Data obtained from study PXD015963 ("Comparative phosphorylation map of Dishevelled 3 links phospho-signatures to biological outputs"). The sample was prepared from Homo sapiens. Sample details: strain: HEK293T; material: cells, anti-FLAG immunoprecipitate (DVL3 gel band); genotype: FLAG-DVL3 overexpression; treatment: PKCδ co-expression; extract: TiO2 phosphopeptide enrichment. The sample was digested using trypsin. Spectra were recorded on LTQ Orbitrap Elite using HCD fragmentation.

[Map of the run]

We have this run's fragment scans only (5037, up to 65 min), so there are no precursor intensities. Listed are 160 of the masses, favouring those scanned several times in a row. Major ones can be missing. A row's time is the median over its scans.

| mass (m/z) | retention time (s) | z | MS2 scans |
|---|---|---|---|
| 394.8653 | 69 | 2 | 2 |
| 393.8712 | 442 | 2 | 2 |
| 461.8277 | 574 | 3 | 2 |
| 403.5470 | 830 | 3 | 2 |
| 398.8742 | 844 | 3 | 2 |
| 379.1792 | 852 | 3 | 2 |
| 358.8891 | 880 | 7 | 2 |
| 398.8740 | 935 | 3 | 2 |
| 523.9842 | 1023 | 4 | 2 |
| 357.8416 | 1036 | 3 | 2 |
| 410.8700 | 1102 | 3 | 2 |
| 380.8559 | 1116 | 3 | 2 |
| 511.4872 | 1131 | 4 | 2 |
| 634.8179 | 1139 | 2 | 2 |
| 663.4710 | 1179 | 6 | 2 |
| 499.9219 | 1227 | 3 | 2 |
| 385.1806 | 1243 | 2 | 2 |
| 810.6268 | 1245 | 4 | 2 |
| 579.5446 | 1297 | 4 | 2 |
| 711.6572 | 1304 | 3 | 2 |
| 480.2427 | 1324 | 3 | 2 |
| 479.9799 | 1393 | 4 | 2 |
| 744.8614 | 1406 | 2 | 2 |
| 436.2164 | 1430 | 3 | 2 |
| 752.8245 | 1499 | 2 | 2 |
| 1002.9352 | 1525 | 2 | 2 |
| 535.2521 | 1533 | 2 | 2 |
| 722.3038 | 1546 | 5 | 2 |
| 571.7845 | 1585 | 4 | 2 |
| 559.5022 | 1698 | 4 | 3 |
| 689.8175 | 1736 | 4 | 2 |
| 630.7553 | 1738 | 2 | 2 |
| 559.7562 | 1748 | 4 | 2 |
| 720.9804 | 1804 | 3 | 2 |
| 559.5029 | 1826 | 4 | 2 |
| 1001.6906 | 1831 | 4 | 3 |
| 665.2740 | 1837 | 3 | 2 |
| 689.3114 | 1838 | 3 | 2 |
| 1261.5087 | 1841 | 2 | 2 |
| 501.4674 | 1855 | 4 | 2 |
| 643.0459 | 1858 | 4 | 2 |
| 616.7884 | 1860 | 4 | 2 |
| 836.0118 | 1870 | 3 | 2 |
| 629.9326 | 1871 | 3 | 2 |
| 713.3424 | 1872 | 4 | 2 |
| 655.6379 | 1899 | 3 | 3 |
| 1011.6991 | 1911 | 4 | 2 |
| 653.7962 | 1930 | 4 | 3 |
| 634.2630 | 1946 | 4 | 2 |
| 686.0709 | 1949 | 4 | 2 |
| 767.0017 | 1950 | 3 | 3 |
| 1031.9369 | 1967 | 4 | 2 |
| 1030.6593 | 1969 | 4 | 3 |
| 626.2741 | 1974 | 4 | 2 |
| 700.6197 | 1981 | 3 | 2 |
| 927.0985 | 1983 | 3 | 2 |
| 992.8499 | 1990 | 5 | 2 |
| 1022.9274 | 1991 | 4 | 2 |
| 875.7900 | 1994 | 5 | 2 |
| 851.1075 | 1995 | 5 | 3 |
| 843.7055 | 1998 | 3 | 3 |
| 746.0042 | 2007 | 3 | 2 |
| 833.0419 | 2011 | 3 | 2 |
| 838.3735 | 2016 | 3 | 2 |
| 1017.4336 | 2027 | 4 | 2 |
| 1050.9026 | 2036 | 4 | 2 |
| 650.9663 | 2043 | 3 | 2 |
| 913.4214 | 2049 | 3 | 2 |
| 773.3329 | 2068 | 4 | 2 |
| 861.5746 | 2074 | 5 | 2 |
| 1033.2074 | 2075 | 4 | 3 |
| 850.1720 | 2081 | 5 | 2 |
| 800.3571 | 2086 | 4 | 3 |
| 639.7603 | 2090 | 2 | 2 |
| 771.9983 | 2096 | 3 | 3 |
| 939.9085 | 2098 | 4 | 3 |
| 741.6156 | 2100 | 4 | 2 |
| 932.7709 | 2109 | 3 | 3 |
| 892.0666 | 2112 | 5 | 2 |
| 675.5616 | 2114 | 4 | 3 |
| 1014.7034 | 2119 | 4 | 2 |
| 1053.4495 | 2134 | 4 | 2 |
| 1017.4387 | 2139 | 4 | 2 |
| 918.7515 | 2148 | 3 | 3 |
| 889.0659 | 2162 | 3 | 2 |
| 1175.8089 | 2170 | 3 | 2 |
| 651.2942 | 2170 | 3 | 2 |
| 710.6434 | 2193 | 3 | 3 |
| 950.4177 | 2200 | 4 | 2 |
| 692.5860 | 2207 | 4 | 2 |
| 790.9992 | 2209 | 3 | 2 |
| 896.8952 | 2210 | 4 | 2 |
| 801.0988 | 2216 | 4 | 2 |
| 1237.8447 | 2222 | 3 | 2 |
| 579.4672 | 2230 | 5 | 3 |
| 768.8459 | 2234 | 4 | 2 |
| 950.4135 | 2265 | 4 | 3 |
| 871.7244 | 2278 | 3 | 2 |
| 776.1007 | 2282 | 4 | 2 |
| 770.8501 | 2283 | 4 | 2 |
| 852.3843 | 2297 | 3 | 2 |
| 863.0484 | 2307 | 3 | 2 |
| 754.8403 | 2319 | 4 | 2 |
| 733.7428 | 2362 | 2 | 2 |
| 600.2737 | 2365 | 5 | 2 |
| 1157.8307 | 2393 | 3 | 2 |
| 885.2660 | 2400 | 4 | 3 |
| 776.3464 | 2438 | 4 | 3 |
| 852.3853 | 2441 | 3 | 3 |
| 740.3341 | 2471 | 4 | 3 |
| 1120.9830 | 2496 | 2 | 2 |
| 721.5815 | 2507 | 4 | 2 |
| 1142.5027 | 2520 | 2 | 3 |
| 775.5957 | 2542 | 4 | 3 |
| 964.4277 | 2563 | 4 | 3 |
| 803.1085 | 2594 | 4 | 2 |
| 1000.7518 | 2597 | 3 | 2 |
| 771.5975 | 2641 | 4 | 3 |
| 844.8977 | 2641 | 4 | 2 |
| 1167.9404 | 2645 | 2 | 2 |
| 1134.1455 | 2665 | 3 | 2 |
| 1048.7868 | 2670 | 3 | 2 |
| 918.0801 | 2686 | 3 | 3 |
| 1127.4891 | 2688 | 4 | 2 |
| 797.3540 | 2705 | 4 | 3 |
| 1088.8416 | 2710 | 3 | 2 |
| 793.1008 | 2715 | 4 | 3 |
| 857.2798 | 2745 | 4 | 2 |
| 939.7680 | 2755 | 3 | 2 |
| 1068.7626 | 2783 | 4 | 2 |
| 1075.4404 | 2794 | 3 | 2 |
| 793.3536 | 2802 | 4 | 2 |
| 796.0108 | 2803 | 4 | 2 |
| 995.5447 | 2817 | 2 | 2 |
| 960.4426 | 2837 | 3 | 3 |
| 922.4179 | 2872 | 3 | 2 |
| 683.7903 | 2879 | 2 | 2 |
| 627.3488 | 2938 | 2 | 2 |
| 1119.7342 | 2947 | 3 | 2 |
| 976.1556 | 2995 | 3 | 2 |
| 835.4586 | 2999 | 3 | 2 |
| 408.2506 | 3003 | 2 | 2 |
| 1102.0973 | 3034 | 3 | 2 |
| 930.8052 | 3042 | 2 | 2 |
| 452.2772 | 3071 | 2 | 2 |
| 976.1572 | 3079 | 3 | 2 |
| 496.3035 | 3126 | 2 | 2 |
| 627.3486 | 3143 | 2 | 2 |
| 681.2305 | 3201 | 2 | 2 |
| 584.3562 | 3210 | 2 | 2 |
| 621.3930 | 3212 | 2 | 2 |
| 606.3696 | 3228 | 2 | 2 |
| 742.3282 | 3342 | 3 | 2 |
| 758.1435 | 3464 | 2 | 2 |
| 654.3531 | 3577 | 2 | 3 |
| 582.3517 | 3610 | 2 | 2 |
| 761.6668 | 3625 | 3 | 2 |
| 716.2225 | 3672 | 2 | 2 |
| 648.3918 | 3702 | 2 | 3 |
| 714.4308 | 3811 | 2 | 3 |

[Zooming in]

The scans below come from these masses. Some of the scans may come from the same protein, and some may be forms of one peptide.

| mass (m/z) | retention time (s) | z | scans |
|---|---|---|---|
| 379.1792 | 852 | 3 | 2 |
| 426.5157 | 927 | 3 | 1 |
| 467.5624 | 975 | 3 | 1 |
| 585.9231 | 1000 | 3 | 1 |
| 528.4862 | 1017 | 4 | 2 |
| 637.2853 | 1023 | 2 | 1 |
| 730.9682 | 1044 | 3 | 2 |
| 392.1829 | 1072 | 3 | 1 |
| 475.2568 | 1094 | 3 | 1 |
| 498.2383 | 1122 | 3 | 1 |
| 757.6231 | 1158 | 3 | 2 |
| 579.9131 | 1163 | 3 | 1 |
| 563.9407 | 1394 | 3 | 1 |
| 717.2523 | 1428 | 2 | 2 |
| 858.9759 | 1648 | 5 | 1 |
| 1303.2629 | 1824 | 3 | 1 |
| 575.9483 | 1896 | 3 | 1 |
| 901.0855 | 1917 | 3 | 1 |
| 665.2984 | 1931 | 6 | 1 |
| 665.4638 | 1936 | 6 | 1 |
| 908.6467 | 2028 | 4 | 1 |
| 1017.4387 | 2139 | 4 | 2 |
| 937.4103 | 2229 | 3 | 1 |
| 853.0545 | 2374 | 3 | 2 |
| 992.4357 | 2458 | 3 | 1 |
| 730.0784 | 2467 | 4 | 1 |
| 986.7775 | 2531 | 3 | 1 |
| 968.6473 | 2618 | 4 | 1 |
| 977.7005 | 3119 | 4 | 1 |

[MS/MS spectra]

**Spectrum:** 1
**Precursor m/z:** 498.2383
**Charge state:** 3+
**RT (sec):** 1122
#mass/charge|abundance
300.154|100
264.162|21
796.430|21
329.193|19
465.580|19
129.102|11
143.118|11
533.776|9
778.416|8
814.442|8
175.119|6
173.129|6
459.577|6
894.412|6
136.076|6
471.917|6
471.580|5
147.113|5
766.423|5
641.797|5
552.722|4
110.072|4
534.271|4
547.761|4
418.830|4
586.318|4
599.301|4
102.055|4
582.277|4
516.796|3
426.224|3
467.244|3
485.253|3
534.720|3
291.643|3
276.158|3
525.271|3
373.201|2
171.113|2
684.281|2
Matches:
1. RRGNDPLTSS[Phospho]PGR	leaning, 75%
2. RRGNDPLTS[Phospho]SPGR	doubtful, 10%
The site of the modification is ambiguous.
Fragment assignments, taking the likeliest candidate: y1 at 175.12, y3 at 329.19, y8 at 894.41, b5 at 599.30, b5 2+ at 300.15, y8-H3PO4 at 796.43, b4-NH3 at 467.24, b5-NH3 at 582.28, b5-NH3 2+ at 291.64, b10-H3PO4 2+ at 533.78, precursor-H3PO4 3+ at 465.58

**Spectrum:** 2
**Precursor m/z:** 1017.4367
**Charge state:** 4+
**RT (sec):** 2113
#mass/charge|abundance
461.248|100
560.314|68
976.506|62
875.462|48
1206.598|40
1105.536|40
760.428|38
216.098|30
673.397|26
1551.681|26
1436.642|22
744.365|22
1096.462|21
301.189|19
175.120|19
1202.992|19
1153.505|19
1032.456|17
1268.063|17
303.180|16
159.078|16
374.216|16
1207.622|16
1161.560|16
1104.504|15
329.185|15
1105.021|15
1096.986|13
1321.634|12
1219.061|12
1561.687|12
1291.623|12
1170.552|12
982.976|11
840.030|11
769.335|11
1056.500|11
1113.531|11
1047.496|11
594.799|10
Matches:
1. TGGIGDSRPPS[Phospho]FHPHAGGGS[Phospho]QENLDNDTETDSLVSAQR	fairly confident, 90%
2. TGGIGDS[Phospho]RPPSFHPHAGGGS[Phospho]QENLDNDTETDSLVSAQR	doubtful, 5%
The site of the modification is ambiguous.
Fragment assignments, taking the likeliest candidate: y1 at 175.12, y2 at 303.18, y3 at 374.22, y4 at 461.25, y5 at 560.31, y6 at 673.40, y7 at 760.43, y8 at 875.46, y9 at 976.51, y10 at 1105.54, y11 at 1206.60, y12 at 1321.63, b2 at 159.08, b3 at 216.10, b4 at 329.19, b8 at 744.37, y11-H2O 2+ at 594.80, b13-H3PO4 at 1291.62, b22-H3PO4 2+ at 1096.46, b23-H3PO4 2+ at 1153.51, a4 at 301.19

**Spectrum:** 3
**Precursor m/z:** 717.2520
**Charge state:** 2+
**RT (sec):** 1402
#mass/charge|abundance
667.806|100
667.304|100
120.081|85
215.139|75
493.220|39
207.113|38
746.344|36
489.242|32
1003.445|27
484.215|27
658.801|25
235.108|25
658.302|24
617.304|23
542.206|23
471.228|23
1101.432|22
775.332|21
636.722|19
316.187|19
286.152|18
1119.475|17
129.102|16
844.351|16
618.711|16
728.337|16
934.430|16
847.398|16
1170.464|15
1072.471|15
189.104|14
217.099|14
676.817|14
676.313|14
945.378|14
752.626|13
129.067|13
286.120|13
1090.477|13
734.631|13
Matches:
1. FSS[Phospho]STEQSSAS[Phospho]R	doubtful, 35%
2. FSS[Phospho]STEQS[Phospho]SASR	doubtful, 25%
3. FSS[Phospho]STEQSS[Phospho]ASR	doubtful, 25%
The site of the modification is ambiguous.
Fragment assignments, taking the likeliest candidate: y8 at 945.38, b2 at 235.11, y5-H3PO4 at 489.24, y6-H3PO4 at 617.30, y7-H3PO4 at 746.34, y8-H3PO4 at 847.40, y9-H3PO4 at 934.43, y10-H3PO4 at 1101.43, b2-H2O at 217.10, a2 at 207.11, imm F at 120.08

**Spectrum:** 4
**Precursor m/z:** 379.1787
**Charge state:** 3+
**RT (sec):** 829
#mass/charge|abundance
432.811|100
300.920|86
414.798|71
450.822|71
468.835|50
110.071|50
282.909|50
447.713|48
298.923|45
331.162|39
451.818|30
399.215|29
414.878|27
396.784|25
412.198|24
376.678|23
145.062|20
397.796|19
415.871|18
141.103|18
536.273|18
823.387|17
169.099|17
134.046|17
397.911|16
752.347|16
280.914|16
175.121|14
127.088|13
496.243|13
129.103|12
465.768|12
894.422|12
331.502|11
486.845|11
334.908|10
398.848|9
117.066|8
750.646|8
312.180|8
Matches:
1. SGPAASEHSHR	confident, 99%
Fragment assignments: y1 at 175.12, y2 at 312.18, y3 at 399.22, y4 at 536.27, y6 at 752.35, y6 2+ at 376.68, y7 at 823.39, y7 2+ at 412.20, y8 at 894.42, y8 2+ at 447.71, y9 2+ at 496.24, y9 3+ at 331.16, b2 at 145.06, a2 at 117.07, imm H at 110.07

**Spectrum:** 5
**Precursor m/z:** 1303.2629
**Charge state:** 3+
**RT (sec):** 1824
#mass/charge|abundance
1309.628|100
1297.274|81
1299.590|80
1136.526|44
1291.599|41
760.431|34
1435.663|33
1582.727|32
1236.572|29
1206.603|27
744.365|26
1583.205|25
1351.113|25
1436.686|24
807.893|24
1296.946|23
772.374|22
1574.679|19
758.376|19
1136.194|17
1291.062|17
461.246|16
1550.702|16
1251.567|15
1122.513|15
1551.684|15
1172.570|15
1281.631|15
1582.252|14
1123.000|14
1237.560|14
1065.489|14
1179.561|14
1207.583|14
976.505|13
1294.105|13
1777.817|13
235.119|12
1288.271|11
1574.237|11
Matches:
1. TGGIGDSRPPSFHPHAGGGSQENLDNDTETDSLVSAQR selected as M+1	fairly confident, 85%
Fragment assignments: y4 at 461.25, y7 at 760.43, y9 at 976.51, y11 at 1206.60, y13 at 1435.66, y14 at 1550.70, y16 at 1777.82, y25 2+ at 1299.59, b8 at 744.37, b12 at 1172.57, b13 at 1309.63, b15 2+ at 772.37, b16 2+ at 807.89, b22 2+ at 1065.49, b23 2+ at 1122.51, b25 2+ at 1236.57, b27 2+ at 1351.11, y25-NH3 2+ at 1291.06, a13 at 1281.63, HP internal at 235.12

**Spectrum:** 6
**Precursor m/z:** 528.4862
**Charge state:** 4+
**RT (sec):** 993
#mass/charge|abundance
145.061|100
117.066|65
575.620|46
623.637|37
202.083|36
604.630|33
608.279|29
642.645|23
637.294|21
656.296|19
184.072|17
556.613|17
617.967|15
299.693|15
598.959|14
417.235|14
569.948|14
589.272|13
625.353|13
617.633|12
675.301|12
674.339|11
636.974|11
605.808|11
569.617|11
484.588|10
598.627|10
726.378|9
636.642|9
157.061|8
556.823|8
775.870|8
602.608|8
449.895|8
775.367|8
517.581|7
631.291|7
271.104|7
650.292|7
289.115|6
Matches:
1. SGGSGSESDHTTRSS[Phospho]LRGPR	doubtful, 30%
2. SGGSGSESDHT[Phospho]TRSSLRGPR	doubtful, 20%
3. SGGSGSESDHTTRS[Phospho]SLRGPR	doubtful, 20%
4. SGGSGSESDHTT[Phospho]RSSLRGPR	doubtful, 15%
The site of the modification is ambiguous.
Fragment assignments, taking the likeliest candidate: y5 2+ at 299.69, y10 2+ at 605.81, y11 2+ at 674.34, y11 3+ at 449.90, y13 2+ at 775.37, y15 3+ at 589.27, y16 3+ at 608.28, y17 3+ at 637.29, y18 3+ at 656.30, y19 3+ at 675.30, b2 at 145.06, b3 at 202.08, b4 at 289.12, y10-H3PO4 2+ at 556.82, y11-H3PO4 2+ at 625.35, y13-H3PO4 2+ at 726.38, b3-H2O at 184.07, b4-H2O at 271.10, a2 at 117.07, y13 2+ iso1 at 775.87

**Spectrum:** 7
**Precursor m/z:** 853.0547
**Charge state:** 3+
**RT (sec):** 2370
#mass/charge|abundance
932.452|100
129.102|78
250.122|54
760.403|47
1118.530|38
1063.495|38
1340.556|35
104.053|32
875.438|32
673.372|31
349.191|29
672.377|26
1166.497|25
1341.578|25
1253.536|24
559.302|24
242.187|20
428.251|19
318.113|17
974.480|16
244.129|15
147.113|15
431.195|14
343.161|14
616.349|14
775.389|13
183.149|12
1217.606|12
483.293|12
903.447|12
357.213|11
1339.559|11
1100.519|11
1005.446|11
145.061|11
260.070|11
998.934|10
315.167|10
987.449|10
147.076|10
Matches:
1. IKDAMICAGASGVSSCMGDSGGPLVCK	confident, 99%
Fragment assignments: y1 at 147.11, y2 at 250.12, y3 at 349.19, y6 at 616.35, y7 at 673.37, y8 at 760.40, y9 at 875.44, y10 at 932.45, y11 at 1063.50, y12 at 1166.50, y13 at 1253.54, y14 at 1340.56, b2 at 242.19, b3 at 357.21, b4 at 428.25, b6 at 672.38, b7 at 775.39, b9 at 903.45, b10 at 974.48, b12 at 1118.53, b13 at 1217.61, y1-H2O at 129.10, b12-H2O at 1100.52, SG internal at 145.06, KD internal at 244.13, KDA internal at 315.17, DAM internal at 318.11, DAMI internal at 431.20, imm M at 104.05

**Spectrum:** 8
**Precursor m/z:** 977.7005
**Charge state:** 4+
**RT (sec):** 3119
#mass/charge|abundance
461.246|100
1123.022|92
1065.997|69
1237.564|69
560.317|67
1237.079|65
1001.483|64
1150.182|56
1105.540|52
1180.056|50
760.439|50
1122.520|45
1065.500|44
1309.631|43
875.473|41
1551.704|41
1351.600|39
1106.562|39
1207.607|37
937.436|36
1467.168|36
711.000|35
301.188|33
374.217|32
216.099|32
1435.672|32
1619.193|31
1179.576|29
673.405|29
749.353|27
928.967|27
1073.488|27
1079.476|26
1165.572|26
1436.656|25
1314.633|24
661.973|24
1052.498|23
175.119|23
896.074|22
Matches:
1. TGGIGDSRPPSFHPHAGGGSQENLDNDTETDSLVSAQR selected as M+1	leaning, 75%
2. TGGIGDSRPPSFHPHAGGGSQENLDN[Deamidated]DTETDSLVSAQR	doubtful, 10%
Fragment assignments, taking the likeliest candidate: y1 at 175.12, y3 at 374.22, y4 at 461.25, y5 at 560.32, y6 at 673.41, y7 at 760.44, y8 at 875.47, y10 at 1105.54, y13 at 1435.67, b3 at 216.10, b13 at 1309.63, b22 2+ at 1065.50, b23 2+ at 1122.52, y19-H2O 2+ at 1052.50, b22 2+ iso1 at 1066.00, b23 2+ iso1 at 1123.02

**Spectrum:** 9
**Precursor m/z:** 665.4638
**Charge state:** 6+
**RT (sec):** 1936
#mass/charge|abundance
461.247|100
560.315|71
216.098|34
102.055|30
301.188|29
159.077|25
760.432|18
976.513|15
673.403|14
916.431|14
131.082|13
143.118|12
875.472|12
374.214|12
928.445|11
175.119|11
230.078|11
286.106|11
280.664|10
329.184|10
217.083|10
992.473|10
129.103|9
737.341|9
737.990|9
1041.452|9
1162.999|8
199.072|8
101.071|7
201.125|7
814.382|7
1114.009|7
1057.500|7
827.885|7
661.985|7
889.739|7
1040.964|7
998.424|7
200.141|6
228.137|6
Matches:
1. TGGIGDS[Phospho]RPPSFHPHAGGGSQENLDNDTETDSLVSAQR selected as M+1	doubtful, 25%
2. TGGIGDSRPPS[Phospho]FHPHAGGGSQENLDNDTETDSLVSAQR selected as M+1	doubtful, 25%
3. TGGIGDSRPPSFHPHAGGGS[Phospho]QENLDNDTETDSLVSAQR selected as M+1	doubtful, 20%
4. TGGIGDSRPPSFHPHAGGGSQENLDNDT[Phospho]ETDSLVSAQR selected as M+1	doubtful, 5%
The site of the modification is ambiguous.
Fragment assignments, taking the likeliest candidate: y1 at 175.12, y3 at 374.21, y4 at 461.25, y5 at 560.32, y5 2+ at 280.66, y6 at 673.40, y7 at 760.43, y8 at 875.47, y9 at 976.51, b2 at 159.08, b3 at 216.10, b4 at 329.18, b21 2+ at 1040.96, a2 at 131.08, a4 at 301.19, DT-H2O internal at 199.07, NL-CO internal at 200.14, SL internal at 201.13, DT internal at 217.08, NL internal at 228.14, DN internal at 230.08, imm Q at 101.07, imm E at 102.06

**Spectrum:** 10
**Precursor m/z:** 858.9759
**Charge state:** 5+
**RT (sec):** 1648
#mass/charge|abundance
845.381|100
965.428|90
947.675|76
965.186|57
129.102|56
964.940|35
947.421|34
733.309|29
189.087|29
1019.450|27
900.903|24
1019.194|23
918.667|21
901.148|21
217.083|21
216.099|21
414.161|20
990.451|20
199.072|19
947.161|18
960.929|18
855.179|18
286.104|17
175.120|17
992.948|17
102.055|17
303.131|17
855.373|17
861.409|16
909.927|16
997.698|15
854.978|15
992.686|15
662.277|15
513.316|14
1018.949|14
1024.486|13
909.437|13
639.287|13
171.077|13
Matches:
1. ESSQADAAEAAREDHEDAEDLETKPTVDSEAEKAENEDR selected as M+3	fairly confident, 90%
Fragment assignments: y1 at 175.12, y5 at 662.28, y6 at 733.31, y7 at 861.41, y8 at 990.45, y11 2+ at 639.29, y15 2+ at 845.38, y16 2+ at 909.44, y18 2+ at 1024.49, b2 at 217.08, b2-H2O at 199.07, b3-H2O at 286.10, b4-H2O at 414.16, a1 at 102.06, a2 at 189.09, precursor-NH3 5+ at 854.98, SSQ internal at 303.13, precursor-NH3 5+ iso1 at 855.18, precursor-NH3 5+ iso2 at 855.37

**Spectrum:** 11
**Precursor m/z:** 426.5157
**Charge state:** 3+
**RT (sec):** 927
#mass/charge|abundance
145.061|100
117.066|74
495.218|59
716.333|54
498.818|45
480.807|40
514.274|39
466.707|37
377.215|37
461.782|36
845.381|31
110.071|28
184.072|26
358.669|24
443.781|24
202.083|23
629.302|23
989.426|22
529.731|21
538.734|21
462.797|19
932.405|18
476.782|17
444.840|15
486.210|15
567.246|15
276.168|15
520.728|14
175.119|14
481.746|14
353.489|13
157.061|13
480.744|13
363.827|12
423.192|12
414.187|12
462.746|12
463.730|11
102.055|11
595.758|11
Matches:
1. SGGSGSESDHTTR	confident, 99%
Fragment assignments: y1 at 175.12, y2 at 276.17, y3 at 377.22, y4 at 514.27, y5 at 629.30, y6 at 716.33, y6 2+ at 358.67, y7 at 845.38, y7 2+ at 423.19, y8 at 932.41, y8 2+ at 466.71, y9 at 989.43, y9 2+ at 495.22, y10 2+ at 538.73, y11 2+ at 567.25, y12 2+ at 595.76, b2 at 145.06, b3 at 202.08, y7-H2O 2+ at 414.19, y9-H2O 2+ at 486.21, y10-H2O 2+ at 529.73, b3-H2O at 184.07, a2 at 117.07, imm E at 102.06, imm H at 110.07

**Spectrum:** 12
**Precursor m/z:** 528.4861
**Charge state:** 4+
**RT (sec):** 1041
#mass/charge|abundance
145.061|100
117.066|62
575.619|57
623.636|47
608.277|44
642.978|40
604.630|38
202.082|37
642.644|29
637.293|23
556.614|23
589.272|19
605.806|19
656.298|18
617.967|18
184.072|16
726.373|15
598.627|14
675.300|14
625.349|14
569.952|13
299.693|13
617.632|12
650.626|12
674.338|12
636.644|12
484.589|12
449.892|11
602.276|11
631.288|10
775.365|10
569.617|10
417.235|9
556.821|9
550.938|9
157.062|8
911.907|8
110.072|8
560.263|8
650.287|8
Matches:
1. SGGSGSESDHTTRSS[Phospho]LRGPR	doubtful, 35%
2. SGGSGSESDHT[Phospho]TRSSLRGPR	doubtful, 25%
3. SGGSGSESDHTTRS[Phospho]SLRGPR	doubtful, 20%
4. SGGSGSESDHTT[Phospho]RSSLRGPR	doubtful, 15%
The site of the modification is ambiguous.
Fragment assignments, taking the likeliest candidate: y5 2+ at 299.69, y10 2+ at 605.81, y11 2+ at 674.34, y11 3+ at 449.89, y13 2+ at 775.37, y14 3+ at 560.26, y15 3+ at 589.27, y16 2+ at 911.91, y16 3+ at 608.28, y17 3+ at 637.29, y18 3+ at 656.30, y19 3+ at 675.30, b2 at 145.06, b3 at 202.08, y10-H3PO4 2+ at 556.82, y11-H3PO4 2+ at 625.35, y13-H3PO4 2+ at 726.37, b3-H2O at 184.07, a2 at 117.07, imm H at 110.07

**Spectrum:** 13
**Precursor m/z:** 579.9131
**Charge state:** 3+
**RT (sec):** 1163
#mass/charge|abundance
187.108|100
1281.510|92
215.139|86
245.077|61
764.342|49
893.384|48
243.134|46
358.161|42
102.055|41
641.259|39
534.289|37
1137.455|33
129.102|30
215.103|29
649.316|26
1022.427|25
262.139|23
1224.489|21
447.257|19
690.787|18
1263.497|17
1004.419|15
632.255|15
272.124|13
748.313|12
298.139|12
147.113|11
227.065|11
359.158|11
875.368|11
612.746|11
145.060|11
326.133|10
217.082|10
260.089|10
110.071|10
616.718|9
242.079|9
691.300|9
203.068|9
Matches:
1. IEDVGSDEEDDSGKDK	confident, 99%
Fragment assignments: y1 at 147.11, y2 at 262.14, y4 at 447.26, y5 at 534.29, y6 at 649.32, y7 at 764.34, y8 at 893.38, y9 at 1022.43, y10 at 1137.46, y11 at 1224.49, y11 2+ at 612.75, y12 at 1281.51, y12 2+ at 641.26, y13 2+ at 690.79, b2 at 243.13, b3 at 358.16, y1-H2O at 129.10, y3-NH3 2+ at 187.11, y8-H2O at 875.37, y9-H2O at 1004.42, y12-H2O at 1263.50, y12-H2O 2+ at 632.26, a2 at 215.14, GS internal at 145.06, SD internal at 203.07, DV internal at 215.10, ED-CO internal at 217.08, ED-H2O internal at 227.07, GSD-H2O internal at 242.08, ED internal at 245.08, GSD internal at 260.09, DVG internal at 272.12, DVGS internal at 359.16, imm E at 102.06

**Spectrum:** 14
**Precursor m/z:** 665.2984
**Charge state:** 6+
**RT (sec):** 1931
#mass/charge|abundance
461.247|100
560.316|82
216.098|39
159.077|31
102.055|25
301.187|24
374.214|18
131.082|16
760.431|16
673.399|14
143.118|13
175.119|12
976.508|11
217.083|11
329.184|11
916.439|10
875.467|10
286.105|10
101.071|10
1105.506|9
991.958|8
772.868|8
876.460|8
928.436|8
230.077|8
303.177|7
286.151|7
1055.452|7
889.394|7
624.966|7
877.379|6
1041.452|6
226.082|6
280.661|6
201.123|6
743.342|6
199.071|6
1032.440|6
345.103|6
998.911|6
Matches:
1. TGGIGDS[Phospho]RPPSFHPHAGGGSQENLDNDTETDSLVSAQR	doubtful, 30%
2. TGGIGDSRPPS[Phospho]FHPHAGGGSQENLDNDTETDSLVSAQR	doubtful, 25%
3. TGGIGDSRPPSFHPHAGGGS[Phospho]QENLDNDTETDSLVSAQR	doubtful, 25%
4. TGGIGDSRPPSFHPHAGGGSQENLDNDT[Phospho]ETDSLVSAQR	doubtful, 10%
The site of the modification is ambiguous.
Fragment assignments, taking the likeliest candidate: y1 at 175.12, y2 at 303.18, y3 at 374.21, y4 at 461.25, y5 at 560.32, y5 2+ at 280.66, y6 at 673.40, y7 at 760.43, y8 at 875.47, y9 at 976.51, b2 at 159.08, b3 at 216.10, b4 at 329.18, b26 3+ at 889.39, y2-NH3 at 286.15, b21-H3PO4 2+ at 991.96, b21-NH3 2+ at 1032.44, a2 at 131.08, a4 at 301.19, DT-H2O internal at 199.07, SL internal at 201.12, DT internal at 217.08, DN internal at 230.08, DND internal at 345.10, imm Q at 101.07, imm E at 102.06

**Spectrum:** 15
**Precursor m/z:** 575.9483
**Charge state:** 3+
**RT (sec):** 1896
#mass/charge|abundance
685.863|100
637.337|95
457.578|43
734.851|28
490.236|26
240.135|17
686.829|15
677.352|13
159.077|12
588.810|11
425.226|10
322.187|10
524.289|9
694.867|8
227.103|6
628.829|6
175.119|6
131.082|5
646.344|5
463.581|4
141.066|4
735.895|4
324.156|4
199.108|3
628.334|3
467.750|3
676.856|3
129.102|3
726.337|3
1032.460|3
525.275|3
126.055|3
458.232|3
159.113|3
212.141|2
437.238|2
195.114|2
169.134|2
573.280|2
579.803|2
Matches:
1. ASVPPELTASRQS[Phospho]FR	tentative, 50%
2. ASVPPELTAS[Phospho]RQSFR	doubtful, 30%
3. ASVPPELT[Phospho]ASRQSFR	doubtful, 20%
The site of the modification is ambiguous.
Fragment assignments, taking the likeliest candidate: y1 at 175.12, y2 at 322.19, y8 at 1032.46, y9 2+ at 573.28, y12 2+ at 734.85, y12 3+ at 490.24, b2 at 159.08, y8-H3PO4 2+ at 467.75, y9-H3PO4 2+ at 524.29, y10-H3PO4 2+ at 588.81, y11-H3PO4 2+ at 637.34, y12-H3PO4 2+ at 685.86, y12-NH3 2+ at 726.34, b2-H2O at 141.07, b3-H2O at 240.14, a2 at 131.08, PP internal at 195.11, PE-CO internal at 199.11, PE internal at 227.10, PPE internal at 324.16, PPEL internal at 437.24

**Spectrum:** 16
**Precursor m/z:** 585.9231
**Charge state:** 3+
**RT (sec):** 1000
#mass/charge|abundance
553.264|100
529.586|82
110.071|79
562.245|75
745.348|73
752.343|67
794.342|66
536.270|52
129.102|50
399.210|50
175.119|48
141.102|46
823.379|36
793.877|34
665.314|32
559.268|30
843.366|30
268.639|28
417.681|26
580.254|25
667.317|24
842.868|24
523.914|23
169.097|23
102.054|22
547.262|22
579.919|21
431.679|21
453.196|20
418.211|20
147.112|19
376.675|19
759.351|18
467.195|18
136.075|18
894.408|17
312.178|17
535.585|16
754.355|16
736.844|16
Compared with scan 4, the neutral mass is about 620.23 Da heavier. Recurring here: scan 4's y1, y2, y3, y4, y6, y6 2+, y7 and y8.
Matches:
1. APSERS[Phospho]GPAASEHSHR	fairly confident, 90%
2. APS[Phospho]ERSGPAASEHSHR	doubtful, 10%
The site of the modification is ambiguous.
Fragment assignments, taking the likeliest candidate: y1 at 175.12, y2 at 312.18, y3 at 399.21, y4 at 536.27, y4 2+ at 268.64, y5 at 665.31, y6 at 752.34, y6 2+ at 376.68, y7 at 823.38, y8 at 894.41, y14 2+ at 794.34, y15 2+ at 842.87, y15 3+ at 562.25, b2 at 169.10, b8 2+ at 431.68, b9 2+ at 467.20, y11-H3PO4 2+ at 559.27, y14-H3PO4 2+ at 745.35, y15-H3PO4 2+ at 793.88, b7-H3PO4 at 667.32, b9-H3PO4 2+ at 418.21, a2 at 141.10, precursor-H3PO4 3+ at 553.26, precursor-H2O 3+ at 579.92, precursor-NH3 3+ at 580.25, imm E at 102.05, imm H at 110.07, y15 2+ iso1 at 843.37

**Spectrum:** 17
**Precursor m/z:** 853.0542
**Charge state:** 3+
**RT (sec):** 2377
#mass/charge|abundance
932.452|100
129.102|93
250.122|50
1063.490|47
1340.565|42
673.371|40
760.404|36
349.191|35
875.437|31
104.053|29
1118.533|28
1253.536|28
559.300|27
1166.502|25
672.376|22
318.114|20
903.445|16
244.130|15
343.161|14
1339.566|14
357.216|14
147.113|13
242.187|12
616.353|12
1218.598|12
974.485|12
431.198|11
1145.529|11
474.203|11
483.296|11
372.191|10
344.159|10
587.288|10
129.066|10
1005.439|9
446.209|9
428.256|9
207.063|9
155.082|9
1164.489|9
Same precursor as scan 7 and at about the same time. Shared peaks include scan 7's y7, y8, y9, y10, y11, y12, y13 and y14.
Matches:
1. IKDAMICAGASGVSSCMGDSGGPLVCK	confident, 99%
Fragment assignments: y1 at 147.11, y2 at 250.12, y3 at 349.19, y6 at 616.35, y7 at 673.37, y8 at 760.40, y9 at 875.44, y10 at 932.45, y11 at 1063.49, y12 at 1166.50, y13 at 1253.54, y14 at 1340.57, b2 at 242.19, b3 at 357.22, b4 at 428.26, b6 at 672.38, b9 at 903.45, b10 at 974.49, b12 at 1118.53, y1-H2O at 129.10, y8-NH3 2+ at 372.19, b25-H2O 2+ at 1145.53, AG internal at 129.07, GP internal at 155.08, KD internal at 244.13, DAM internal at 318.11, DAMI internal at 431.20, KDAM internal at 446.21, imm M at 104.05

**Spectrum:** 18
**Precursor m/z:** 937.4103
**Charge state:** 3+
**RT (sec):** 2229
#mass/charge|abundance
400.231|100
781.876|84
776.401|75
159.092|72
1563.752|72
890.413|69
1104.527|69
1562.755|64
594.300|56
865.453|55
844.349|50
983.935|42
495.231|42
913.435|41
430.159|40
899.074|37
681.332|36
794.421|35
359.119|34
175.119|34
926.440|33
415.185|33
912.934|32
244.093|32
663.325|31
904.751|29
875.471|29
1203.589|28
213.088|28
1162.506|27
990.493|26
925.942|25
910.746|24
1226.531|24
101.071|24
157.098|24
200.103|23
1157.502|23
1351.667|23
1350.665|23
Matches:
1. SPTEYHEPVYANPFYRPT[Phospho]T[Phospho]PQR	doubtful, 15%
2. SPTEYHEPVY[Phospho]ANPFYRPTT[Phospho]PQR	doubtful, 15%
3. SPTEYHEPVYANPFY[Phospho]RPTT[Phospho]PQR	doubtful, 10%
4. SPTEYHEPVY[Phospho]ANPFY[Phospho]RPTTPQR	doubtful, 10%
The site of the modification is ambiguous.
Fragment assignments, taking the likeliest candidate: y1 at 175.12, y3 at 400.23, y6 2+ at 430.16, y15 2+ at 983.94, b4 at 415.19, b7 at 844.35, a2 at 157.10, precursor-H3PO4 3+ at 904.75, imm Q at 101.07

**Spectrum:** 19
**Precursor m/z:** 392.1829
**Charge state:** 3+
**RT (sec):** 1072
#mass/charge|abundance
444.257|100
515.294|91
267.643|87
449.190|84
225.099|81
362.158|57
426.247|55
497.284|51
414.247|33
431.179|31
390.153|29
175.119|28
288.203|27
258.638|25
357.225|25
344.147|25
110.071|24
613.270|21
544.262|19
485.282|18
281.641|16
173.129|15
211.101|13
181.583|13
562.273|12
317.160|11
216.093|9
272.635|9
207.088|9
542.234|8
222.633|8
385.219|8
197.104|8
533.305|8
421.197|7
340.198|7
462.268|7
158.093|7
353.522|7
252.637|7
Matches:
1. SHHSLASS[Phospho]LR	fairly confident, 95%
Fragment assignments: y1 at 175.12, y2 at 288.20, y4 at 542.23, y5 at 613.27, y9 2+ at 544.26, b2 at 225.10, b3 at 362.16, b3 2+ at 181.58, b4 at 449.19, b5 at 562.27, b5 2+ at 281.64, b6 2+ at 317.16, y1-NH3 at 158.09, y3-H3PO4 at 357.23, y4-H3PO4 at 444.26, y4-H3PO4 2+ at 222.63, y5-H3PO4 at 515.29, b2-H2O at 207.09, b3-H2O at 344.15, b4-H2O at 431.18, b4-H2O 2+ at 216.09, b5-H2O 2+ at 272.64, a2 at 197.10, a4 at 421.20, imm H at 110.07

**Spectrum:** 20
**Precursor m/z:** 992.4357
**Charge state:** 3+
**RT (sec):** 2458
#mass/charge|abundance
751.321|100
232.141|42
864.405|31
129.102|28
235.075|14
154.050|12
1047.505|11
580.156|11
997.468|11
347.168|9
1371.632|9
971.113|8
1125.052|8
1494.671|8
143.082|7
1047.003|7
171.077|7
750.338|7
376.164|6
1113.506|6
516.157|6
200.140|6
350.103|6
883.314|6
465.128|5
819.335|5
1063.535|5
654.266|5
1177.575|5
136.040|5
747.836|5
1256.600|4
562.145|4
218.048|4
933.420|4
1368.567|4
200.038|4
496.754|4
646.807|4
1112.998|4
Matches:
1. SM[Oxidation]DDDFGVVKEEISDDNAKLPC[Carbamidomethyl]FN[Deamidated]GR	confident, 99%
Fragment assignments: y2 at 232.14, y3 at 347.17, y5 at 654.27, y6 at 751.32, y6 2+ at 376.16, y7 at 864.41, y8 2+ at 496.75, y9 at 1063.54, y10 at 1177.58, y11 2+ at 646.81, y13 at 1494.67, y13 2+ at 747.84, y16 2+ at 933.42, y17 2+ at 997.47, y18 2+ at 1047.00, y20 2+ at 1125.05, b2 at 235.08, b3 at 350.10, b4 at 465.13, b5 at 580.16, b8 at 883.31, b12 at 1368.57, b20 2+ at 1113.00, b2-CH4SO at 171.08, b5-CH4SO at 516.16, b5-H2O at 562.15, precursor-CH4SO 3+ at 971.11, AK internal at 200.14, y18 2+ iso1 at 1047.51, b20 2+ iso1 at 1113.51

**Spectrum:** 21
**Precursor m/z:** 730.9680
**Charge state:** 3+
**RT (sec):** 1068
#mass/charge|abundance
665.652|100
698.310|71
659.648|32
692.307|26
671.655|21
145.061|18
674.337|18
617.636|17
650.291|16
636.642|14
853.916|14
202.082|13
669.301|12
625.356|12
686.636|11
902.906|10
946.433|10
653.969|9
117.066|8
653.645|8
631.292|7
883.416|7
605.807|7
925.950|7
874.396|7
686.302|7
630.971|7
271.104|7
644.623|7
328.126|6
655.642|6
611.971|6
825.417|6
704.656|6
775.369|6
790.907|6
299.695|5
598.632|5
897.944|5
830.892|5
Matches:
1. SGGSGS[Phospho]ESDHTTRSS[Phospho]LRGPR	doubtful, 30%
2. SGGSGS[Phospho]ESDHTTRS[Phospho]SLRGPR	doubtful, 20%
3. SGGSGS[Phospho]ESDHT[Phospho]TRSSLRGPR	doubtful, 15%
4. SGGSGS[Phospho]ESDHTT[Phospho]RSSLRGPR	doubtful, 15%
The site of the modification is ambiguous.
Fragment assignments, taking the likeliest candidate: y5 2+ at 299.70, y10 2+ at 605.81, y11 2+ at 674.34, y13 2+ at 775.37, b2 at 145.06, b3 at 202.08, y14-H3PO4 2+ at 790.91, y14-H2O 2+ at 830.89, y15-H3PO4 2+ at 874.40, y16-H3PO4 2+ at 902.91, y17-H3PO4 2+ at 946.43, b4-H2O at 271.10, b5-H2O at 328.13, a2 at 117.07, precursor-H3PO4 3+ at 698.31

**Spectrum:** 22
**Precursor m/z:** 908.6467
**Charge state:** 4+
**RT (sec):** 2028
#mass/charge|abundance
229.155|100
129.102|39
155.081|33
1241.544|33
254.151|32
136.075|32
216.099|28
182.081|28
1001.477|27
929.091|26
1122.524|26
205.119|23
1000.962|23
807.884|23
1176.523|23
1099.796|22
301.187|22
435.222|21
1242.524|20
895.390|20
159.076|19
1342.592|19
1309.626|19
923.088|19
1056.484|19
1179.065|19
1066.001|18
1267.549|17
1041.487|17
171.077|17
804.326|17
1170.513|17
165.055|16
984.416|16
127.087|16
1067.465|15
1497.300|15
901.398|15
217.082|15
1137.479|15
Matches:
1. TGGIGDSRPPSFHPHAGGGSQENLDNDTETDS[Phospho]LVS	doubtful, 15%
2. TGGIGDSRPPSFHPHAGGGSQENLDNDT[Phospho]ETDSLVS	doubtful, 15%
3. TGGIGDSRPPSFHPHAGGGSQENLDNDTET[Phospho]DSLVS	doubtful, 15%
4. TGGIGDSRPPSFHPHAGGGS[Phospho]QENLDNDTETDSLVS	doubtful, 10%
The site of the modification is ambiguous.
Fragment assignments, taking the likeliest candidate: y2 at 205.12, b2 at 159.08, b3 at 216.10, b13 at 1309.63, b16 2+ at 807.88, b21 2+ at 1000.96, b23 2+ at 1122.52, b24 2+ at 1179.07, b22-H2O 2+ at 1056.48, b27-NH3 2+ at 1342.59

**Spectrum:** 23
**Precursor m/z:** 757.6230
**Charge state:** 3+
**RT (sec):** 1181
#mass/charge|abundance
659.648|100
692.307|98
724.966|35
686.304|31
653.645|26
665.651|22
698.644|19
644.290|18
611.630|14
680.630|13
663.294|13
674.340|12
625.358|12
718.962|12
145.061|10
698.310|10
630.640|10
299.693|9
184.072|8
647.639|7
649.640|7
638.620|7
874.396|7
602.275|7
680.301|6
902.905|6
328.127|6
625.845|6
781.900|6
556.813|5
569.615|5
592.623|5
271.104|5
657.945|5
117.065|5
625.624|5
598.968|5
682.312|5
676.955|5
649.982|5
Matches:
1. SGGS[Phospho]GS[Phospho]ESDHTTRSS[Phospho]LRGPR	doubtful, 10%
2. S[Phospho]GGSGS[Phospho]ESDHTTRSS[Phospho]LRGPR	doubtful, 10%
3. SGGS[Phospho]GS[Phospho]ESDHTTRS[Phospho]SLRGPR	doubtful, 10%
4. SGGS[Phospho]GS[Phospho]ESDHT[Phospho]TRSSLRGPR	doubtful, 5%
The site of the modification is ambiguous.
Fragment assignments, taking the likeliest candidate: y5 2+ at 299.69, y11 2+ at 674.34, b2 at 145.06, y10-H3PO4 2+ at 556.81, y11-H3PO4 2+ at 625.36, y15-H3PO4 2+ at 874.40, y16-H3PO4 2+ at 902.91, b3-H2O at 184.07, b4-H3PO4 at 271.10, b5-H3PO4 at 328.13, a2 at 117.07, precursor-H3PO4 3+ at 724.97

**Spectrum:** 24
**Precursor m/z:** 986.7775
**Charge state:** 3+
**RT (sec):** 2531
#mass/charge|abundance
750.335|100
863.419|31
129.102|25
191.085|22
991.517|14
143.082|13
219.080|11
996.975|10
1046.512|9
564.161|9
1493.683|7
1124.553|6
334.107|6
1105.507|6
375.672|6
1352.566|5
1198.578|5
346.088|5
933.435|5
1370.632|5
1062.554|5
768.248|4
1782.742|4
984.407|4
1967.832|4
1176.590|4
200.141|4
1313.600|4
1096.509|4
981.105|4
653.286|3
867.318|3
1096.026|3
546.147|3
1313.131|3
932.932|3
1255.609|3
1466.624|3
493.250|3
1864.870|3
Matches:
1. SMDDDFGVVKEEISDDNAKLPC[Carbamidomethyl]FNGR	confident, 99%
Fragment assignments: y4 at 493.25, y5 at 653.29, y6 at 750.34, y6 2+ at 375.67, y7 at 863.42, y8 at 991.52, y9 at 1062.55, y10 at 1176.59, y13 at 1493.68, y16 at 1864.87, y16 2+ at 932.93, y17 2+ at 996.98, y18 2+ at 1046.51, y20 2+ at 1124.55, y22 2+ at 1255.61, y23 2+ at 1313.13, y24 2+ at 1370.63, b2 at 219.08, b3 at 334.11, b5 at 564.16, b7 at 768.25, b8 at 867.32, b12 at 1352.57, b16 at 1782.74, b18 at 1967.83, b18 2+ at 984.41, b5-H2O at 546.15, a2 at 191.09, precursor-NH3 3+ at 981.11, AK internal at 200.14, DDD internal at 346.09, y16 2+ iso1 at 933.44

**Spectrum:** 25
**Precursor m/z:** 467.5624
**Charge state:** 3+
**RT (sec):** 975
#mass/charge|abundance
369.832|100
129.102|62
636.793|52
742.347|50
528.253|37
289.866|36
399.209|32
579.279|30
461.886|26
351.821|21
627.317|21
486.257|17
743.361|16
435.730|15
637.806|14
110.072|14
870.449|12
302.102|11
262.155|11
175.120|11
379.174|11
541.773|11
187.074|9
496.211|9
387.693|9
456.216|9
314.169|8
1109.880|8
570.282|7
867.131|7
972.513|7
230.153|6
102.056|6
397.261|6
Matches:
1. KDGETKDVEHSR	confident, 99%
Fragment assignments: y1 at 175.12, y2 at 262.16, y3 at 399.21, y4 at 528.25, y5 at 627.32, y5 2+ at 314.17, y6 at 742.35, y7 at 870.45, y7 2+ at 435.73, y8 2+ at 486.26, y10 2+ at 579.28, y11 2+ at 636.79, b7 2+ at 387.69, y9-H2O 2+ at 541.77, y10-H2O 2+ at 570.28, b7-NH3 2+ at 379.17, precursor-NH3 3+ at 461.89, GE internal at 187.07, TK internal at 230.15, DGE internal at 302.10, imm E at 102.06, imm H at 110.07

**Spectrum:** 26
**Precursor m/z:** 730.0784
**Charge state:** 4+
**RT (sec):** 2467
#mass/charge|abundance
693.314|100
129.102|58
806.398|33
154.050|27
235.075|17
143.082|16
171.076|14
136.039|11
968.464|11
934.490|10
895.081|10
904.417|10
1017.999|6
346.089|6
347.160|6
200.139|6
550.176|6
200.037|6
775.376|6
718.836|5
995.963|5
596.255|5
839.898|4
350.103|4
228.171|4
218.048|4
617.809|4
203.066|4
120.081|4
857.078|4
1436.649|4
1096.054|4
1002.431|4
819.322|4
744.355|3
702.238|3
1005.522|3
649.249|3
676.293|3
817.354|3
Relative to scan 20, the neutral mass is about 58.00 Da lighter. Shared peaks include that scan's b2 and b3. Shifted by that mass, divided by the ion's charge: scan 20's y5 to 596.26, y6 to 693.31, y6 2+ to 347.16, y7 to 806.40, y9 to 1005.52.
Matches:
1. SM[Oxidation]DDDFGVVKEEISDDNAKLPCFNGR	confident, 99%
Fragment assignments: y5 at 596.26, y6 at 693.31, y6 2+ at 347.16, y7 at 806.40, y8 at 934.49, y9 at 1005.52, y11 2+ at 617.81, y13 at 1436.65, y13 2+ at 718.84, y14 2+ at 775.38, y15 2+ at 839.90, y16 2+ at 904.42, y17 2+ at 968.46, y18 2+ at 1018.00, y20 2+ at 1096.05, y24 3+ at 895.08, b2 at 235.08, b3 at 350.10, y6-NH3 at 676.29, b2-CH4SO at 171.08, AK internal at 200.14, SD internal at 203.07, VK internal at 228.17, DDD internal at 346.09, imm F at 120.08

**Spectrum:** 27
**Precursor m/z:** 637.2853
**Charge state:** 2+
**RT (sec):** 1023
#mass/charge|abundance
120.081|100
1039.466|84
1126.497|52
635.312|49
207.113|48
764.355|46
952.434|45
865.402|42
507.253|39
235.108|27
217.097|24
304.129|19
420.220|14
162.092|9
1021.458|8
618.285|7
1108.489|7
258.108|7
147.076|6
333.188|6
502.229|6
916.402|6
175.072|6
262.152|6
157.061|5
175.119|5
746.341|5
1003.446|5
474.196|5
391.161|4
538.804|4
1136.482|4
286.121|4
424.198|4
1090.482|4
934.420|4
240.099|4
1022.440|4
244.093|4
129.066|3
Matches:
1. FSSSTEQSSASR	confident, 99%
Fragment assignments: y1 at 175.12, y2 at 262.15, y3 at 333.19, y4 at 420.22, y5 at 507.25, y6 at 635.31, y7 at 764.36, y8 at 865.40, y9 at 952.43, y10 at 1039.47, y11 at 1126.50, b2 at 235.11, y6-NH3 at 618.29, y7-H2O at 746.34, y8-H2O 2+ at 424.20, y9-H2O at 934.42, y10-H2O at 1021.46, y10-NH3 at 1022.44, y11-H2O at 1108.49, b2-H2O at 217.10, b3-H2O at 304.13, b4-H2O at 391.16, a2 at 207.11, SS-CO internal at 147.08, SS-H2O internal at 157.06, SS internal at 175.07, EQ-H2O internal at 240.10, EQ internal at 258.11, imm F at 120.08

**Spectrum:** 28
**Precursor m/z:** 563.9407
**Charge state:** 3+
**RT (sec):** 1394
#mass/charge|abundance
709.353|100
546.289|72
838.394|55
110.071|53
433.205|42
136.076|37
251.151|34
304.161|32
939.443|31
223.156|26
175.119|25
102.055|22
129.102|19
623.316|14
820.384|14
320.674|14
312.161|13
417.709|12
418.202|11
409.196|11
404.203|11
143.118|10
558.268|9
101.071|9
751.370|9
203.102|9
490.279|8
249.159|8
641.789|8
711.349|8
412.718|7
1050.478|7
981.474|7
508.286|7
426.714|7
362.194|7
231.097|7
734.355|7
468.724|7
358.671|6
Matches:
1. HLKEDQTEYLEER	confident, 99%
Fragment assignments: y1 at 175.12, y2 at 304.16, y3 at 433.21, y4 at 546.29, y5 at 709.35, y6 at 838.39, y7 at 939.44, b2 at 251.15, b4 at 508.29, b5 at 623.32, b5 2+ at 312.16, b6 at 751.37, b7 2+ at 426.71, b8 at 981.47, y6-H2O at 820.38, y8-NH3 at 1050.48, b4-H2O at 490.28, b6-NH3 at 734.36, b7-H2O 2+ at 417.71, b7-NH3 2+ at 418.20, a2 at 223.16, precursor-NH3 3+ at 558.27, TE-CO internal at 203.10, TE internal at 231.10, imm Q at 101.07, imm E at 102.06, imm H at 110.07, imm Y at 136.08

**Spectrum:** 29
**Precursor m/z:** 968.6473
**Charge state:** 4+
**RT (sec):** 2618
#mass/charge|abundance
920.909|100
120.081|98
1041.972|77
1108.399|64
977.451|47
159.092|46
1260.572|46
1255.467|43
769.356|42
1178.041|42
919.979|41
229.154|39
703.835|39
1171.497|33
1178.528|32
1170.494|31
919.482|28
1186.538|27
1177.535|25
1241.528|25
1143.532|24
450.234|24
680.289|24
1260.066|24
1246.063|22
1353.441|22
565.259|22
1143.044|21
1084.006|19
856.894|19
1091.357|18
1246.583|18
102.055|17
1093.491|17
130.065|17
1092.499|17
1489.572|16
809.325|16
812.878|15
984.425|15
Matches:
1. RREPGGYDSSSTLMSSELETTSFFDS[Phospho]DEDDSTSR	fairly confident, 90%
Fragment assignments: y4 at 450.23, y5 at 565.26, y6 at 680.29, y7 at 809.33, y9 at 1091.36, y11 at 1353.44, b13 2+ at 703.84, b14 2+ at 769.36, b15 2+ at 812.88, b17 2+ at 920.91, b18 2+ at 977.45, b19 2+ at 1041.97, b20 2+ at 1092.50, b22 2+ at 1186.54, b23 2+ at 1260.07, y10-H3PO4 at 1108.40, y11-H3PO4 at 1255.47, y13-H3PO4 at 1489.57, b22-H2O 2+ at 1177.54, b22-NH3 2+ at 1178.04, imm E at 102.06, imm F at 120.08, b23 2+ iso1 at 1260.57

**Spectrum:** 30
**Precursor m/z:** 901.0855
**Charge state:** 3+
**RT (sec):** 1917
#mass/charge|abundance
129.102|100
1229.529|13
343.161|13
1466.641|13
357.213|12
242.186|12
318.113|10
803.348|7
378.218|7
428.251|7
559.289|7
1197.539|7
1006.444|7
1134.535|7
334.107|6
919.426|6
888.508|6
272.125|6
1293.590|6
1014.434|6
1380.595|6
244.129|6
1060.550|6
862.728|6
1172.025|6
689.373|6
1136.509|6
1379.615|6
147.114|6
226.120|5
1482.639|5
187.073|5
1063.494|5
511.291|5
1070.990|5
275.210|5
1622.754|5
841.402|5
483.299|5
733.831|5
Compared with scan 7, this peptide measures about 144.09 Da heavier. The peaks in common include that scan's b2, b3, b4 and y1.
Matches:
1. IKDAMICAGASGVSSCM[Oxidation]GDSGGPLVCKK	leaning, 65%
2. IKDAM[Oxidation]ICAGASGVSSCMGDSGGPLVCKK	doubtful, 25%
The site of the modification is ambiguous.
Fragment assignments, taking the likeliest candidate: y1 at 147.11, y2 at 275.21, y3 at 378.22, y9 at 888.51, y11 at 1060.55, b2 at 242.19, b3 at 357.21, b4 at 428.25, b5 at 559.29, y1-H2O at 129.10, y14-H2O at 1379.62, y14-NH3 at 1380.60, y15-H2O at 1466.64, y15-H2O 2+ at 733.83, y17-H2O at 1622.75, y20-H2O 2+ at 919.43, y22-H2O 2+ at 1006.44, y23-NH3 2+ at 1063.49, SGV-H2O internal at 226.12, SGV internal at 244.13, DAM internal at 318.11

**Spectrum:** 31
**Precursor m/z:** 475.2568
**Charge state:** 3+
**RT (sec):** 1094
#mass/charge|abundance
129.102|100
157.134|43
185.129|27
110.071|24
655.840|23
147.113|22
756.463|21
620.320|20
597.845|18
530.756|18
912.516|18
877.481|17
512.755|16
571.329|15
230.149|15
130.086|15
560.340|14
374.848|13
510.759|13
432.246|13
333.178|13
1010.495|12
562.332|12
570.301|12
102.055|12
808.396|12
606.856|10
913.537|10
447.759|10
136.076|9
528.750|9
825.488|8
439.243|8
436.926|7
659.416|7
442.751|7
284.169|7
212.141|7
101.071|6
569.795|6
Matches:
1. LATKSS[Phospho]PVKVGEK	fairly confident, 95%
Fragment assignments: y1 at 147.11, y3 at 333.18, y4 at 432.25, y5 at 560.34, y6 at 659.42, y7 at 756.46, y9 at 1010.50, y10 2+ at 569.80, y11 2+ at 620.32, y12 2+ at 655.84, b2 at 185.13, y1-H2O at 129.10, y1-NH3 at 130.09, y8-H3PO4 at 825.49, y9-H3PO4 at 912.52, y11-H3PO4 2+ at 571.33, y12-H3PO4 2+ at 606.86, a2 at 157.13, TK-H2O internal at 212.14, TK internal at 230.15, imm E at 102.06

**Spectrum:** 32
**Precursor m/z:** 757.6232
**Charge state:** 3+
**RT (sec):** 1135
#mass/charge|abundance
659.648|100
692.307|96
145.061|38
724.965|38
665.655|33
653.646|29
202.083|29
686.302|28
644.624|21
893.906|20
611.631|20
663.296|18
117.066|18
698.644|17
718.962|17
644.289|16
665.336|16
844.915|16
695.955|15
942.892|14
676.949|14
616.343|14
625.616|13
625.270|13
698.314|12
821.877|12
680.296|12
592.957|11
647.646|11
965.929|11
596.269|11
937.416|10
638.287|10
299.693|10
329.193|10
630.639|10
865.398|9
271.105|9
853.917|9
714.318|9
Matches:
1. SGGSGS[Phospho]ESDHTTRS[Phospho]S[Phospho]LRGPR	doubtful, 15%
2. SGGSGSES[Phospho]DHTTRS[Phospho]S[Phospho]LRGPR	doubtful, 10%
3. SGGSGS[Phospho]ESDHT[Phospho]TRSS[Phospho]LRGPR	doubtful, 10%
4. SGGSGS[Phospho]ESDHTT[Phospho]RSS[Phospho]LRGPR	doubtful, 10%
The site of the modification is ambiguous.
Fragment assignments, taking the likeliest candidate: y3 at 329.19, y5 2+ at 299.69, y11 2+ at 714.32, b2 at 145.06, b3 at 202.08, y11-H3PO4 2+ at 665.34, y16-H3PO4 2+ at 942.89, b4-H2O at 271.11, a2 at 117.07, precursor-H3PO4 3+ at 724.97

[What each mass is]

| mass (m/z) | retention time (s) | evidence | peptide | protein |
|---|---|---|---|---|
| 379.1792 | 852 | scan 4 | SGPAASEHSHR | DVL3 |
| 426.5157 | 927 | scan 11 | SGGSGSESDHTTR | DVL3 |
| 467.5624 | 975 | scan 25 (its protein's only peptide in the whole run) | KDGETKDVEHSR | FAM111B (rests on one peptide) |
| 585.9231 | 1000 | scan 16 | APSERS[Phospho]GPAASEHSHR (site uncertain) | DVL3 |
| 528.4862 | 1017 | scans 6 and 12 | SGGSGSESDHTTRSS[Phospho]LRGPR (site uncertain) | DVL3 |
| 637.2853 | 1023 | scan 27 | FSSSTEQSSASR | DVL3 (or a close relative) |
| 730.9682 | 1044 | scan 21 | SGGSGS[Phospho]ESDHTTRSS[Phospho]LRGPR (only a guess) | DVL3, if the peptide is right |
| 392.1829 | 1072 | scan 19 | SHHSLASS[Phospho]LR | DVL3 |
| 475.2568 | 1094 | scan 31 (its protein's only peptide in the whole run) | LATKSS[Phospho]PVKVGEK | LIG3 (rests on one peptide) |
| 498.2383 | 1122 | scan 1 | RRGNDPLTSS[Phospho]PGR (site uncertain) | MCM2 |
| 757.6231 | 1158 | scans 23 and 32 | SGGSGS[Phospho]ESDHTTRS[Phospho]S[Phospho]LRGPR (only a guess) | DVL3, if the peptide is right |
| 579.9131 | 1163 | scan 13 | IEDVGSDEEDDSGKDK | HSP90AB1 (or a close relative) |
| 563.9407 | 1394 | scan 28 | HLKEDQTEYLEER | HSP90AB1 (or a close relative) |
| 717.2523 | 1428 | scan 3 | FSS[Phospho]STEQSSAS[Phospho]R (site uncertain) | DVL3 (or a close relative) |
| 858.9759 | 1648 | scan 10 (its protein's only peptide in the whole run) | ESSQADAAEAAREDHEDAEDLETKPTVDSEAEKAENEDR selected as M+3 | ZNF131 (rests on one peptide) |
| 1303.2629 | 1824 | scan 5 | TGGIGDSRPPSFHPHAGGGSQENLDNDTETDSLVSAQR selected as M+1 | DVL3 |
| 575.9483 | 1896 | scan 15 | ASVPPELTASRQS[Phospho]FR (site uncertain) | DVL3 |
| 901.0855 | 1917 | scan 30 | IKDAMICAGASGVSSCM[Oxidation]GDSGGPLVCKK (site uncertain) | Chymotrypsinogen A (P00766) of Bos taurus, a contaminant |
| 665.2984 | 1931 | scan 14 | TGGIGDS[Phospho]RPPSFHPHAGGGSQENLDNDTETDSLVSAQR (site uncertain) | DVL3 |
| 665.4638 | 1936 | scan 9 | TGGIGDS[Phospho]RPPSFHPHAGGGSQENLDNDTETDSLVSAQR selected as M+1 (only a guess) | DVL3, if the peptide is right |
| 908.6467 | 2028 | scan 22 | TGGIGDSRPPSFHPHAGGGSQENLDNDTETDS[Phospho]LVS (only a guess) | DVL3, if the peptide is right |
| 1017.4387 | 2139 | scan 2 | TGGIGDSRPPS[Phospho]FHPHAGGGS[Phospho]QENLDNDTETDSLVSAQR (site uncertain) | DVL3 |
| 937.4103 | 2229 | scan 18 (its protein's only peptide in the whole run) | SPTEYHEPVYANPFYRPT[Phospho]T[Phospho]PQR (only a guess) | PALMD, if the peptide is right (rests on one peptide) |
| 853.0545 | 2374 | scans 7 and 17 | IKDAMICAGASGVSSCMGDSGGPLVCK | Chymotrypsinogen A (P00766) of Bos taurus, a contaminant |
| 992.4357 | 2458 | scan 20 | SM[Oxidation]DDDFGVVKEEISDDNAKLPC[Carbamidomethyl]FN[Deamidated]GR | DVL3 |
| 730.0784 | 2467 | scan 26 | SM[Oxidation]DDDFGVVKEEISDDNAKLPCFNGR | DVL3 |
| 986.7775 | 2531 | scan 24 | SMDDDFGVVKEEISDDNAKLPC[Carbamidomethyl]FNGR | DVL3 |
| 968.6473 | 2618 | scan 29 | RREPGGYDSSSTLMSSELETTSFFDS[Phospho]DEDDSTSR | DVL3 |
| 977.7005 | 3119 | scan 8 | TGGIGDSRPPSFHPHAGGGSQENLDNDTETDSLVSAQR selected as M+1 (uncertain) | DVL3, if the peptide is right |

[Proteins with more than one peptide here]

- Scans 2, 3, 4, 5, 6, 11, 12, 14, 15, 16, 19, 20, 24, 26, 27 and 29: 10 peptides of Segment polarity protein dishevelled homolog DVL-3 (DVL3, Q92997). These scans cover residues 48-73, 106-143, 167-212, 598-617, 620-645 and 688-702 of its 716 residues. 1 of the peptides could also come from a close relative. Scans 8, 9, 21, 22, 23 and 32 may belong here too.
- Scans 7, 17 and 30: 2 peptides of Chymotrypsinogen A (P00766, Bos taurus), a common contaminant. These scans cover residues 176-203 of its 245 residues.
- Scans 13 and 28: 2 peptides of Heat shock protein HSP 90-beta (HSP90AB1, P08238). These scans cover residues 184-196 and 250-265 of its 724 residues. Each could also come from a close relative.